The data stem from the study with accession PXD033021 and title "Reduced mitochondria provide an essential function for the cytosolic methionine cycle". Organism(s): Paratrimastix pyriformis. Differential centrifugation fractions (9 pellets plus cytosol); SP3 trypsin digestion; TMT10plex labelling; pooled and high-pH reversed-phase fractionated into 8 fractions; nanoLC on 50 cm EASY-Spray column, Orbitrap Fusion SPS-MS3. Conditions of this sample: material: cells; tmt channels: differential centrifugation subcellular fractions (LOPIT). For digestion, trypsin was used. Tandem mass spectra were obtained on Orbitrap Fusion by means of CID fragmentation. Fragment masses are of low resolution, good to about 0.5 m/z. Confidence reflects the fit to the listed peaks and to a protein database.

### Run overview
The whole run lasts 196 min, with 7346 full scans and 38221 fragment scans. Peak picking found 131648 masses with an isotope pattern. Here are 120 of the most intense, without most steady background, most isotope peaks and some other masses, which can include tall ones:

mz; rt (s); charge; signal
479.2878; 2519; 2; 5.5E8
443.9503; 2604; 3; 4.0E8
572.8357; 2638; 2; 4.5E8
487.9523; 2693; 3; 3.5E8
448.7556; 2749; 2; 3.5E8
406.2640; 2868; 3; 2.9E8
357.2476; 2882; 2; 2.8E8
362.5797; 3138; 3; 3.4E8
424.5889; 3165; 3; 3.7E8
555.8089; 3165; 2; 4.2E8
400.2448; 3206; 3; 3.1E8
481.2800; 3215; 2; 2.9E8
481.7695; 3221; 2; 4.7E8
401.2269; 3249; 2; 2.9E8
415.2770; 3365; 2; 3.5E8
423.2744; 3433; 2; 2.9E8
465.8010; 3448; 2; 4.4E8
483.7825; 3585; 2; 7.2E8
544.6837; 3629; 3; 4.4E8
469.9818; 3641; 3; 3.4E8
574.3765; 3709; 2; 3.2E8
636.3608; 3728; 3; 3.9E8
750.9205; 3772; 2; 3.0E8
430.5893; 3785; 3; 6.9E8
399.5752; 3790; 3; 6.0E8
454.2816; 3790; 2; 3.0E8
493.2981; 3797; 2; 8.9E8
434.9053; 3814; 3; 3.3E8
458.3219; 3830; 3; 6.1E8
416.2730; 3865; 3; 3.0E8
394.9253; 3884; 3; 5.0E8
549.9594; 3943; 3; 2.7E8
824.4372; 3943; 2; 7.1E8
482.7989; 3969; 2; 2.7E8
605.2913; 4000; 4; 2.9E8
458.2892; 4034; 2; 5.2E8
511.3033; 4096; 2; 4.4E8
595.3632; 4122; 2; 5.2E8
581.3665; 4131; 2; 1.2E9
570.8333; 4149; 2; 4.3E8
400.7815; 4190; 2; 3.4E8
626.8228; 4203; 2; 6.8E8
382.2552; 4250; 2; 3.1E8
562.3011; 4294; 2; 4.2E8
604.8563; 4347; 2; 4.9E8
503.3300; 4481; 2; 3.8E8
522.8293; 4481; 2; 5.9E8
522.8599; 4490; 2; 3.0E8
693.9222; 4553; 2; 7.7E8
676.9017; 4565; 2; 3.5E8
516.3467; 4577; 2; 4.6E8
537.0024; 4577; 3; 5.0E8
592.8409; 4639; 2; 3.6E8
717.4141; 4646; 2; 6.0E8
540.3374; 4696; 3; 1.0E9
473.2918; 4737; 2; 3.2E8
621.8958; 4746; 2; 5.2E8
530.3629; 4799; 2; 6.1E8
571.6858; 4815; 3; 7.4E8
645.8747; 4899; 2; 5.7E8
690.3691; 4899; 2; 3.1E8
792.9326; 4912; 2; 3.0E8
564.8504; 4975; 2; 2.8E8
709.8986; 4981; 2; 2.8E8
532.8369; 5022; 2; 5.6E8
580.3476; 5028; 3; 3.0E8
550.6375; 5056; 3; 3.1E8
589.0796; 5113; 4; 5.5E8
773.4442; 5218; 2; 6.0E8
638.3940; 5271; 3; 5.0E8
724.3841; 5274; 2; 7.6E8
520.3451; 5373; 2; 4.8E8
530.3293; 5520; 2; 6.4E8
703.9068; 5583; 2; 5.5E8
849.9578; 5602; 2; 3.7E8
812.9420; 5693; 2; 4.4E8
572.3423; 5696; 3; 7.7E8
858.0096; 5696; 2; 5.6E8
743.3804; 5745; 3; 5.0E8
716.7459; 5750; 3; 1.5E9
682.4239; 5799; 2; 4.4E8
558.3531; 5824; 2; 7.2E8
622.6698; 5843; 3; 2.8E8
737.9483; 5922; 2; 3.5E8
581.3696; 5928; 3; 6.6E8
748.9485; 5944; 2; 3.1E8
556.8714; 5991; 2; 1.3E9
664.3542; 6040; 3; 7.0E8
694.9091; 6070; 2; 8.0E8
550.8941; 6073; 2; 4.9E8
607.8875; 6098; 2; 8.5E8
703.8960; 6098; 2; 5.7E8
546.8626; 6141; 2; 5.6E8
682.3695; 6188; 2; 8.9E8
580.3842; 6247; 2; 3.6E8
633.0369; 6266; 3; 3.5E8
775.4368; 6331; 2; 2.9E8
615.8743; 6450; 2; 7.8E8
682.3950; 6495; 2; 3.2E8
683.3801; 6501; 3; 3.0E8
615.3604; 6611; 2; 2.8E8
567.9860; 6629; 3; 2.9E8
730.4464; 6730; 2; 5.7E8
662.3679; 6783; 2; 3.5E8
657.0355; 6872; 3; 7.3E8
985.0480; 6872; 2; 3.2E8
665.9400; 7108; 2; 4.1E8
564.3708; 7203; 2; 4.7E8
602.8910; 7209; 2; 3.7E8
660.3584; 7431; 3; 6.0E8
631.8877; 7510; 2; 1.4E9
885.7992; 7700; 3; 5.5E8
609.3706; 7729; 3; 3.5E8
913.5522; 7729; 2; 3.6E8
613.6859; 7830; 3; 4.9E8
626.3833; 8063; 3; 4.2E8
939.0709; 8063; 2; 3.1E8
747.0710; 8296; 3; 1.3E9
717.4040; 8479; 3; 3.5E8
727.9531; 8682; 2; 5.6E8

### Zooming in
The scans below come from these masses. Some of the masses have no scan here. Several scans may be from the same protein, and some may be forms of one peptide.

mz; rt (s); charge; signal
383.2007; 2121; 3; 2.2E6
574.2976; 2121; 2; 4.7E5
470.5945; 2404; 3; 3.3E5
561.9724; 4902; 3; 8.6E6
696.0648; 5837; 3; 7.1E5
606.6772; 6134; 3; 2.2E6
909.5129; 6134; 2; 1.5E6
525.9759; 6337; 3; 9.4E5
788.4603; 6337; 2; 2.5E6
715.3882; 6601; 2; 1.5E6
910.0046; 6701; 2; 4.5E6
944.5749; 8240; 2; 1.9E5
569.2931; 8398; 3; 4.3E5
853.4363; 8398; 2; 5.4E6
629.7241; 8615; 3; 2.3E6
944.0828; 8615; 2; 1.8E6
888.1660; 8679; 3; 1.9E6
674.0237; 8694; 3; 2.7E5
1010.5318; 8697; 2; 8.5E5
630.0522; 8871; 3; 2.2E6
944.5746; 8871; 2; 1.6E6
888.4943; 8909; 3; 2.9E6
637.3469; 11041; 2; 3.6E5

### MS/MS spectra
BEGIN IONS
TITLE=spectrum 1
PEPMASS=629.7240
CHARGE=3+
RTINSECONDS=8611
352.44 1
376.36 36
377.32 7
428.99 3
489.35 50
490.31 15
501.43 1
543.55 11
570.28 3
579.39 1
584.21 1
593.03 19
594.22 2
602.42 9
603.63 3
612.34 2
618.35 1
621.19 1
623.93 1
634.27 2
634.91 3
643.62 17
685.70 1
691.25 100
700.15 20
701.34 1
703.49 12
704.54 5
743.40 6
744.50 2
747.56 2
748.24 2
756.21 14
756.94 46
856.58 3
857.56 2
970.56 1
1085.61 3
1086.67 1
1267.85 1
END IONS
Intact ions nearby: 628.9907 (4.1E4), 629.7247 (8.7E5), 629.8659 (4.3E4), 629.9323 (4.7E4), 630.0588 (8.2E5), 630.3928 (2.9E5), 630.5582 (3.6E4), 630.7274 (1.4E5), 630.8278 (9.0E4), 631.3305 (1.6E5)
Peak annotations:
376.36 y1
489.35 y2
602.42 y3
703.49 y4
743.40 b5
856.58 b6
428.99 b6²⁺
970.56 b7
1085.61 b8
543.55 b8²⁺
593.03 b9²⁺
643.62 b10²⁺
700.15 b11²⁺
756.94 b12²⁺
634.27 b10-H2O²⁺
691.25 b11-H2O²⁺
747.56 b12-H2O²⁺
377.32 y1 M+1
490.31 y2 M+1
704.54 y4 M+1
744.50 b5 M+1
857.56 b6 M+1
1086.67 b8 M+1
Plausible peptides:
  [TMT6plex]-GTIEILNDVTLIK[TMT6plex]	confident

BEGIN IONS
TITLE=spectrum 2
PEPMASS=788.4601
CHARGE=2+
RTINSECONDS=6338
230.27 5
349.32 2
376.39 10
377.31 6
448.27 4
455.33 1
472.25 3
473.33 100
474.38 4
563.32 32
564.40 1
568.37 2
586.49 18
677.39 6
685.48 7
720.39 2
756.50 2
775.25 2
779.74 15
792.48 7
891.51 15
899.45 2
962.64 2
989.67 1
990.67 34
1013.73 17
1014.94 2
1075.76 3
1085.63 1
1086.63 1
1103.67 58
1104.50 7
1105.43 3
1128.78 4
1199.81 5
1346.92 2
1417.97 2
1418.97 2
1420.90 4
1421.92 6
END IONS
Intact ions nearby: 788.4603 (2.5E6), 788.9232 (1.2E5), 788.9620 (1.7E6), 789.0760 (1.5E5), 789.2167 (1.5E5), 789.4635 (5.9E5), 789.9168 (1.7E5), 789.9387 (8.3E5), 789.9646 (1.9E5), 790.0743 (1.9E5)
Peak annotations:
376.39 y1
473.33 y2
586.49 y3
685.48 y4
1013.73 y7
1128.78 y8
1199.81 y9
377.31 b1
448.27 b2
563.32 b3
677.39 b4
792.48 b5
891.51 b6
990.67 b7
1103.67 b8
1085.63 b8-H2O
1086.63 b8-NH3
349.32 a1
1075.76 a8
779.74 precursor-H2O²⁺
474.38 y2 M+1
564.40 b3 M+1
1104.50 b8 M+1
Plausible peptides:
  [TMT6plex]-FADNDVVIPK[TMT6plex]	confident

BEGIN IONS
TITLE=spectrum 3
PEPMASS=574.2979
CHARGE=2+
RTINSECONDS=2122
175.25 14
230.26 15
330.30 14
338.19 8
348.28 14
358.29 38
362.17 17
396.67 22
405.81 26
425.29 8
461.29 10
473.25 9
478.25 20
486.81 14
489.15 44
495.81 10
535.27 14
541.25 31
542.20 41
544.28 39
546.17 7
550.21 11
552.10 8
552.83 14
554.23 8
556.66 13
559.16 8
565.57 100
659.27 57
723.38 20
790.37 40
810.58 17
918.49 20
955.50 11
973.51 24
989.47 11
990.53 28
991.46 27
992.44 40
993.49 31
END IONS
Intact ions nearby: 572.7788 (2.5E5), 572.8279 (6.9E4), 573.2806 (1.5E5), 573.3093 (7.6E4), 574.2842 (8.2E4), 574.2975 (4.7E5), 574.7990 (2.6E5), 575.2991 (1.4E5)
Peak annotations:
175.25 y1
338.19 y2
425.29 y3
659.27 y5
790.37 y6
358.29 b1
489.15 b2
723.38 b4
362.17 b4²⁺
810.58 b5
405.81 b5²⁺
973.51 b6
955.50 b6-H2O
461.29 a2
330.30 a1 or y5²⁺
565.57 precursor-H2O²⁺
Plausible peptides:
  [TMT6plex]-QMPHSYR	probable

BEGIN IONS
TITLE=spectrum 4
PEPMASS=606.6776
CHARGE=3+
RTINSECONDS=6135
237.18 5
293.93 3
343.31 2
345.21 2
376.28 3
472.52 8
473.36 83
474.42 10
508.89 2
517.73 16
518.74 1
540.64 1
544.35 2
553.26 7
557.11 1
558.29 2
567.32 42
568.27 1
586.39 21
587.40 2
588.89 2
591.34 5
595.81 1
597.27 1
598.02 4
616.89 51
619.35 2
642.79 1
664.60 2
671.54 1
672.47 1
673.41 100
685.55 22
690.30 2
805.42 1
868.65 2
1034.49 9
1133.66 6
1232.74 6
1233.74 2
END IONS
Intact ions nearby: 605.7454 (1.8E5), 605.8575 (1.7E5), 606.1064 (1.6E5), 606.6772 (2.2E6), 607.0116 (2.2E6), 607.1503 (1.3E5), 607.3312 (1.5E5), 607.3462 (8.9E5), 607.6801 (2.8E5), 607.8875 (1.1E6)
Relative to scan 2, the neutral mass is about 242.11 Da heavier. The peaks in common include scan 2's y1, y2, y3 and y4. Shifted by that mass: that scan's b1 to 619.35 (b4 here), b2 to 690.30 (b5 here), b3 to 805.42 (b6 here), b5 to 1034.49 (b8 here), b6 to 1133.66 (b9 here).
Peak annotations:
376.28 y1
473.36 y2
237.18 y2²⁺
586.39 y3
293.93 y3²⁺
685.55 y4
619.35 b4
690.30 b5
805.42 b6
1034.49 b8
517.73 b8²⁺
1133.66 b9
567.32 b9²⁺
1232.74 b10
616.89 b10²⁺
673.41 b11²⁺
558.29 b9-H2O²⁺
474.42 y2 M+1
587.40 y3 M+1
1233.74 b10 M+1
Plausible peptides:
  [TMT6plex]-AGNFADNDVVIPK[TMT6plex]	confident

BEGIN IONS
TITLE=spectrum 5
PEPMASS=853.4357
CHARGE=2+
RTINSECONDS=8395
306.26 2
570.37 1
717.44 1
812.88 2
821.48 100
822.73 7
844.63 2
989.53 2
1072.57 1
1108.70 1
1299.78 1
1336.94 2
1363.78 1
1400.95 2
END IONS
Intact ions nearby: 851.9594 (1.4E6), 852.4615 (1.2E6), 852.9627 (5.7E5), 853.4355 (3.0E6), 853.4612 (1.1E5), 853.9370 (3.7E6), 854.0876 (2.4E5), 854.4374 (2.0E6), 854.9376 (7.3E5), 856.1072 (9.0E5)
Peak annotations:
306.26 y2
989.53 y7
1108.70 b7
1400.95 b9
Plausible peptides:
  [TMT6plex]-LNIM[Oxidation]PFFYEMR	probable

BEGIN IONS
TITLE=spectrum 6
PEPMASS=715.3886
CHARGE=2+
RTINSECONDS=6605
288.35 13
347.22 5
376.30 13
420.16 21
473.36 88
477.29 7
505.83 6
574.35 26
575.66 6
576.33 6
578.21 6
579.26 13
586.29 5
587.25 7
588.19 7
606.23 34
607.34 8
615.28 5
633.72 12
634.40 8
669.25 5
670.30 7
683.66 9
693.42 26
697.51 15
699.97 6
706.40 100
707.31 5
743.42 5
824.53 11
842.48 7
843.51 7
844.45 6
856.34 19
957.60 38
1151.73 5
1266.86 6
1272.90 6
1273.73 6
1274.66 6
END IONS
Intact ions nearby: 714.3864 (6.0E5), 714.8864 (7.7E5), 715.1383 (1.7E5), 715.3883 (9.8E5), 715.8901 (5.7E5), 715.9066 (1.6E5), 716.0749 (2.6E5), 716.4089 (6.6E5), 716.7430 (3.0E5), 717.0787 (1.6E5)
Peak annotations:
376.30 y1
473.36 y2
574.35 y3
824.53 y5
505.83 y6²⁺
579.26 y7²⁺
420.16 b3
606.23 b4
856.34 b6
957.60 b7
693.42 y4-H2O
347.22 y4-H2O²⁺
588.19 b4-H2O
578.21 a4
706.40 precursor-H2O²⁺
607.34 b4 M+1
Plausible peptides:
  [Acetyl]-TEFWIHTPK[TMT6plex]	confident

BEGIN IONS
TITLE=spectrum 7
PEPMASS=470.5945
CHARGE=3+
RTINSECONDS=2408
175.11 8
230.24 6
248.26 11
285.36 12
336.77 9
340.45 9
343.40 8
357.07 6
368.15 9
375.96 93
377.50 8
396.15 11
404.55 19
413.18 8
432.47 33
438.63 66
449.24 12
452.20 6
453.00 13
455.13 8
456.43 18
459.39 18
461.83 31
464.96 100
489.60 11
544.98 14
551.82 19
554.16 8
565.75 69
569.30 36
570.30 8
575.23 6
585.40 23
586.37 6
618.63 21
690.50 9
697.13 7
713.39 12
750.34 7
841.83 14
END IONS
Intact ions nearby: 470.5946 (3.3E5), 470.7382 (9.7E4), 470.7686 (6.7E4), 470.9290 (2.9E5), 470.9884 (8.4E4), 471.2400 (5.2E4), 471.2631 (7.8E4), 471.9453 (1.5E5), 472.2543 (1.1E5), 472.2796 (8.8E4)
Peak annotations:
175.11 y1
432.47 y3
569.30 y4
285.36 y4²⁺
413.18 y6²⁺
343.40 b1
456.43 b2
585.40 b3
713.39 b4
554.16 b7²⁺
618.63 b8²⁺
340.45 y5-H2O²⁺
544.98 b7-H2O²⁺
464.96 precursor-H2O³⁺
570.30 y4 M+1
586.37 b3 M+1
Plausible peptides:
  [TMT6plex]-ILEQQHQER	confident

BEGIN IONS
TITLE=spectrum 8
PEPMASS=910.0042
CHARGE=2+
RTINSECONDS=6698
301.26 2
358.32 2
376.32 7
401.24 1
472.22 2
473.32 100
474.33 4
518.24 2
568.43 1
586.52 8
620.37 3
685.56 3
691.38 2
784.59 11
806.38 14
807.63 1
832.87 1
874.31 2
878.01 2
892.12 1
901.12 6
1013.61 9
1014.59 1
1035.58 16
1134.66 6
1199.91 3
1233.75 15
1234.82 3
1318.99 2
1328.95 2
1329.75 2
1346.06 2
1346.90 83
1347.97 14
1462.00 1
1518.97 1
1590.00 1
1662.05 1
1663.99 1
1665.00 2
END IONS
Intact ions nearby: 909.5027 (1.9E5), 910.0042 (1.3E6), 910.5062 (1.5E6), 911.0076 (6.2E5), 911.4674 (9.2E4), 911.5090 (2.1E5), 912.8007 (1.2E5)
Peak annotations: no assignments
Plausible peptides: unknown

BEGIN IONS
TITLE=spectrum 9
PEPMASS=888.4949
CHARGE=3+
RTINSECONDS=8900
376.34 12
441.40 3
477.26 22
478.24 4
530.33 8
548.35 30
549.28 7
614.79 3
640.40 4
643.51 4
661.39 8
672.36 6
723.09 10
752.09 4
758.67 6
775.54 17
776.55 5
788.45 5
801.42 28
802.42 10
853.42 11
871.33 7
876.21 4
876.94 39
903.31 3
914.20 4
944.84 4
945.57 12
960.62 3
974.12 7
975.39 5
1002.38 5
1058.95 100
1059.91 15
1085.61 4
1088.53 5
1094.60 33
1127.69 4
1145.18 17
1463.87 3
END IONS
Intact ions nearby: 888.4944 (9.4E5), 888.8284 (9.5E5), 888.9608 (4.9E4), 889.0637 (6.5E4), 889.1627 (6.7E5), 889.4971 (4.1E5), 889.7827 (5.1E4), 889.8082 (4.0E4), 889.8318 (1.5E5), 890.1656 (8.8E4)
Peak annotations:
376.34 y1
477.26 y2
548.35 y3
661.39 y4
960.62 y7
1088.53 y8
672.36 b5
801.42 b6
1127.69 b9
614.79 b10²⁺
788.45 b13²⁺
1058.95 b18²⁺
530.33 y3-H2O
643.51 y4-H2O
723.09 b12-H2O²⁺
478.24 y2 M+1
549.28 y3 M+1
802.42 b6 M+1
Plausible peptides:
  [TMT6plex]-GNTGLEPTQTSFLQALN[Deamidated]IATK[TMT6plex]	possible
  [TMT6plex]-GNTGLEPTQTSFLQ[Deamidated]ALNIATK[TMT6plex]	possible

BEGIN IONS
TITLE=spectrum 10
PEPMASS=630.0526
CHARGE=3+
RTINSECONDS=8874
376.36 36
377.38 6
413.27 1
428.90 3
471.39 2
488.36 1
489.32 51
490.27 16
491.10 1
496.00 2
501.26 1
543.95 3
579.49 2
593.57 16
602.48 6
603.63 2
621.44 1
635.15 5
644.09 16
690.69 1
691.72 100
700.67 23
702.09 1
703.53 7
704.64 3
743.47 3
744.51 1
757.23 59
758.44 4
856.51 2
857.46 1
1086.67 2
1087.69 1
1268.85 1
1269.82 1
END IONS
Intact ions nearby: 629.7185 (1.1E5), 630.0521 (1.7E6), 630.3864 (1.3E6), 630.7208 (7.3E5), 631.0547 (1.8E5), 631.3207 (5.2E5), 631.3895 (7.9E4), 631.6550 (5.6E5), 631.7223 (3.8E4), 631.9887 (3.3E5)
Against scan 1, the neutral mass is about 0.99 Da heavier. Recurring here: scan 1's b6²⁺, b8²⁺, b10²⁺, b12²⁺, y1, y2, y3 and y4.
Peak annotations:
376.36 y1
489.32 y2
602.48 y3
703.53 y4
743.47 b5
856.51 b6
428.90 b6²⁺
1086.67 b8
543.95 b8²⁺
593.57 b9²⁺
644.09 b10²⁺
700.67 b11²⁺
757.23 b12²⁺
635.15 b10-H2O²⁺
691.72 b11-H2O²⁺
377.38 y1 M+1
490.27 y2 M+1
603.63 y3 M+1
704.64 y4 M+1
744.51 b5 M+1
857.46 b6 M+1
1087.69 b8 M+1
Plausible peptides:
  [TMT6plex]-GTIEILN[Deamidated]DVTLIK[TMT6plex]	probable

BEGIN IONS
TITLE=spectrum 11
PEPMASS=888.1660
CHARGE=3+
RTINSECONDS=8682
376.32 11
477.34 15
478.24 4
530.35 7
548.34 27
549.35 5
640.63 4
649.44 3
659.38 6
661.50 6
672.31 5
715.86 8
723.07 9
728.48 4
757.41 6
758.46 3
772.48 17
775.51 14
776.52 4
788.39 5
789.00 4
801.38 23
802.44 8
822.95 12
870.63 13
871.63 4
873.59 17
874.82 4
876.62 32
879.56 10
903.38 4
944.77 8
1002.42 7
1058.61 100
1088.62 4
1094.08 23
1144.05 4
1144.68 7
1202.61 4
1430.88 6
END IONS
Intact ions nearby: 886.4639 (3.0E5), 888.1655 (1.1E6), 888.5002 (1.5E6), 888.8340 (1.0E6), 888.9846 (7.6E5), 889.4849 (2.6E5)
Peak annotations:
376.32 y1
477.34 y2
548.34 y3
661.50 y4
775.51 y5
672.31 b5
801.38 b6
788.39 b13²⁺
944.77 b16²⁺
1094.08 b19²⁺
1144.05 b20²⁺
530.35 y3-H2O
757.41 y5-H2O
649.44 b11-H2O²⁺
723.07 b12-H2O²⁺
478.24 y2 M+1
549.35 y3 M+1
776.52 y5 M+1
802.44 b6 M+1
Plausible peptides:
  [TMT6plex]-GNTGLEPTQTSFLQALNIATK[TMT6plex]	probable

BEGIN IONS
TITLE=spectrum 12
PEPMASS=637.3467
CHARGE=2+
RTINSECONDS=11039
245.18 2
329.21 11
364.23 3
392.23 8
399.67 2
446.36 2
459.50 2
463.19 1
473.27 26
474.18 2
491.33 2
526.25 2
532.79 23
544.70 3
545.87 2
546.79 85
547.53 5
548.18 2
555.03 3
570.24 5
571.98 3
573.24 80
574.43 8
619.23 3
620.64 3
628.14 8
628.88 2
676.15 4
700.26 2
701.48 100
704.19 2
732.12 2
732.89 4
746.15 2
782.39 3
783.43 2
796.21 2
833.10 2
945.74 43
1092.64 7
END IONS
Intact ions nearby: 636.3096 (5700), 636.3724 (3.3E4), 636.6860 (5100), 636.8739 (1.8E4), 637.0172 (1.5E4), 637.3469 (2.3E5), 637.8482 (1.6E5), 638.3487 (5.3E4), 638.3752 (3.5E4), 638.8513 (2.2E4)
Peak annotations:
329.21 y2
573.24 y4
704.19 y5
570.24 b3
701.48 b4
945.74 b6
1092.64 b7
574.43 y4 M+1
Plausible peptides:
  [TMT6plex]-LNIMPFFY	confident

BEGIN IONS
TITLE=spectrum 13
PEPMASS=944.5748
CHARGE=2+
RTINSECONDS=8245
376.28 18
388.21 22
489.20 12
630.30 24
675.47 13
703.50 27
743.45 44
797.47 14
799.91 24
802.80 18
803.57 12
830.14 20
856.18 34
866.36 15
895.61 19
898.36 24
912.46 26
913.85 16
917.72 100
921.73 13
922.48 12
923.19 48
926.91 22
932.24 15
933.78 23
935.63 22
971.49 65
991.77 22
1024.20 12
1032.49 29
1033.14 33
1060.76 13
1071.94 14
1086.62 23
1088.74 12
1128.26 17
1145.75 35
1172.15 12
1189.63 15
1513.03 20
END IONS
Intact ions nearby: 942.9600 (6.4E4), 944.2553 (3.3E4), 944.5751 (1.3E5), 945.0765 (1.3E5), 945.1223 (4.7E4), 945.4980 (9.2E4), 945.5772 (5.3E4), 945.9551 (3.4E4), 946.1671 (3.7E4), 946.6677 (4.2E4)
Same neutral mass as scan 10, at another charge, but 10 min earlier. The peaks in common include scan 10's b5, b8, y1, y2 and y4.
Peak annotations:
376.28 y1
489.20 y2
703.50 y4
802.80 y5
917.72 y6
1032.49 y7
1145.75 y8
388.21 b2
630.30 b4
743.45 b5
971.49 b7
1086.62 b8
1513.03 b12
935.63 precursor-H2O²⁺
Plausible peptides:
  [TMT6plex]-GTIEILN[Deamidated]DVTLIK[TMT6plex]	confident

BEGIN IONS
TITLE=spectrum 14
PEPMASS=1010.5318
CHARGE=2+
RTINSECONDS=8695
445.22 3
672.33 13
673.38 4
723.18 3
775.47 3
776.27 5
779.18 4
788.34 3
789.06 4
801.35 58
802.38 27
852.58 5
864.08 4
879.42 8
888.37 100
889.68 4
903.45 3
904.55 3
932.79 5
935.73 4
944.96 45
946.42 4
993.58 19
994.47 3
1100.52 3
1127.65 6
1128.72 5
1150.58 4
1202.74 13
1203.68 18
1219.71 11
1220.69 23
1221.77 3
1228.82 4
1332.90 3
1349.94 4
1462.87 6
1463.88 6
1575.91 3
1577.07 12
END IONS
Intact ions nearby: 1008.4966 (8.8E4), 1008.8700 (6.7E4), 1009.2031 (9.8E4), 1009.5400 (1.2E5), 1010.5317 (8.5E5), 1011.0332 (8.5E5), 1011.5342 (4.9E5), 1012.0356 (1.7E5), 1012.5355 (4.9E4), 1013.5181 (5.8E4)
Peak annotations:
445.22 y4
1219.71 y11
672.33 b5
801.35 b6
1127.65 b9
1228.82 b10
1462.87 b12
1575.91 b13
775.47 y7-NH3
1202.74 y11-NH3
673.38 b5 M+1
802.38 b6 M+1
1128.72 b9 M+1
1463.88 b12 M+1
Plausible peptides:
  [TMT6plex]-GNTGLEPTQTSFLQALN	probable

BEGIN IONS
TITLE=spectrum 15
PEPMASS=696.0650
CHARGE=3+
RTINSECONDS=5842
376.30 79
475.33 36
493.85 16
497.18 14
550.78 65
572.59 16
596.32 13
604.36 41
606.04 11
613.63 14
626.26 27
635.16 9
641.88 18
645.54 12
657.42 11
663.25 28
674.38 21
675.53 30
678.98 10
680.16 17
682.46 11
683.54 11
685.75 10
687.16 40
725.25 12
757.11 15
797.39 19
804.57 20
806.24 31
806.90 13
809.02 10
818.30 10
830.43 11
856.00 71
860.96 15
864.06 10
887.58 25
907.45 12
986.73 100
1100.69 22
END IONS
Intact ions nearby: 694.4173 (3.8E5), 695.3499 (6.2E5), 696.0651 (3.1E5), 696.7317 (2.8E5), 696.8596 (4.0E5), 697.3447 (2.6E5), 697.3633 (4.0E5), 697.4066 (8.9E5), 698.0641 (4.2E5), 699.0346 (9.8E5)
Peak annotations:
376.30 y1
475.33 y2
604.36 y3
675.53 y4
804.57 y5
1100.69 y9
550.78 y9²⁺
830.43 y15²⁺
887.58 b7
986.73 b8
641.88 b12²⁺
806.24 b15²⁺
856.00 b16²⁺
Plausible peptides:
  [TMT6plex]-VVGTTAEVPGAAEAEVK[TMT6plex]	confident

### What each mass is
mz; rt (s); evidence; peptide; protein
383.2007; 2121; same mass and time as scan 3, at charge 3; [TMT6plex]-QMPHSYR; SH3 domain-containing protein (A0ABQ8UF51)
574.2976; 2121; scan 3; [TMT6plex]-QMPHSYR; SH3 domain-containing protein (A0ABQ8UF51)
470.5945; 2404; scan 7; [TMT6plex]-ILEQQHQER; WW domain-binding protein 4 (A0ABQ8U4D9)
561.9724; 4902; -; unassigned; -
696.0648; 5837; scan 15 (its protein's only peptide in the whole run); [TMT6plex]-VVGTTAEVPGAAEAEVK[TMT6plex]; UNC93-like protein MFSD11 (A0ABQ8U9V6) (rests on one peptide)
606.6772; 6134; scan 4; [TMT6plex]-AGNFADNDVVIPK[TMT6plex]; 60S acidic ribosomal protein P0 (A0ABQ8UW67)
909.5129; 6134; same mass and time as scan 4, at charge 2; [TMT6plex]-AGNFADNDVVIPK[TMT6plex]; 60S acidic ribosomal protein P0 (A0ABQ8UW67)
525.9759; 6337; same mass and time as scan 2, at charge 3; [TMT6plex]-FADNDVVIPK[TMT6plex]; 60S acidic ribosomal protein P0 (A0ABQ8UW67)
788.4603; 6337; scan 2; [TMT6plex]-FADNDVVIPK[TMT6plex]; 60S acidic ribosomal protein P0 (A0ABQ8UW67)
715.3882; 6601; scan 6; [Acetyl]-TEFWIHTPK[TMT6plex]; WW domain-binding protein 4 (A0ABQ8U4D9)
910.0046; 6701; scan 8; unassigned; -
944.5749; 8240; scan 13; [TMT6plex]-GTIEILN[Deamidated]DVTLIK[TMT6plex]; 60S acidic ribosomal protein P0 (A0ABQ8UW67)
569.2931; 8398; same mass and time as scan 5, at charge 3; [TMT6plex]-LNIM[Oxidation]PFFYEMR; 60S acidic ribosomal protein P0 (A0ABQ8UW67)
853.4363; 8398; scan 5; [TMT6plex]-LNIM[Oxidation]PFFYEMR; 60S acidic ribosomal protein P0 (A0ABQ8UW67)
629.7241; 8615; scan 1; [TMT6plex]-GTIEILNDVTLIK[TMT6plex]; 60S acidic ribosomal protein P0 (A0ABQ8UW67)
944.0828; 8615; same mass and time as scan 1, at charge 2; [TMT6plex]-GTIEILNDVTLIK[TMT6plex]; 60S acidic ribosomal protein P0 (A0ABQ8UW67)
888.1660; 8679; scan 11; [TMT6plex]-GNTGLEPTQTSFLQALNIATK[TMT6plex]; 60S acidic ribosomal protein P0 (A0ABQ8UW67)
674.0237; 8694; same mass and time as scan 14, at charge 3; [TMT6plex]-GNTGLEPTQTSFLQALN; 60S acidic ribosomal protein P0 (A0ABQ8UW67)
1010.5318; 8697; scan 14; [TMT6plex]-GNTGLEPTQTSFLQALN; 60S acidic ribosomal protein P0 (A0ABQ8UW67)
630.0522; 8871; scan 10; [TMT6plex]-GTIEILN[Deamidated]DVTLIK[TMT6plex]; 60S acidic ribosomal protein P0 (A0ABQ8UW67)
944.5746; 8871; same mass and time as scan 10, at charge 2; [TMT6plex]-GTIEILN[Deamidated]DVTLIK[TMT6plex]; 60S acidic ribosomal protein P0 (A0ABQ8UW67)
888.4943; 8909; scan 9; [TMT6plex]-GNTGLEPTQTSFLQALN[Deamidated]IATK[TMT6plex] (site uncertain); 60S acidic ribosomal protein P0 (A0ABQ8UW67)
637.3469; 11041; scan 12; [TMT6plex]-LNIMPFFY; 60S acidic ribosomal protein P0 (A0ABQ8UW67)

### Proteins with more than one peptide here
- Scans 1, 2, 4, 5, 9, 10, 11, 12, 13 and 14: 7 peptides of 60S acidic ribosomal protein P0 (PAPYR_723, A0ABQ8UW67). These scans cover residues 116-149, 153-165 and 181-191 of its 313 residues.
- Scans 6 and 7: 2 peptides of WW domain-binding protein 4 (PAPYR_11147, A0ABQ8U4D9). These scans cover residues 2-10 and 195-203 of its 406 residues.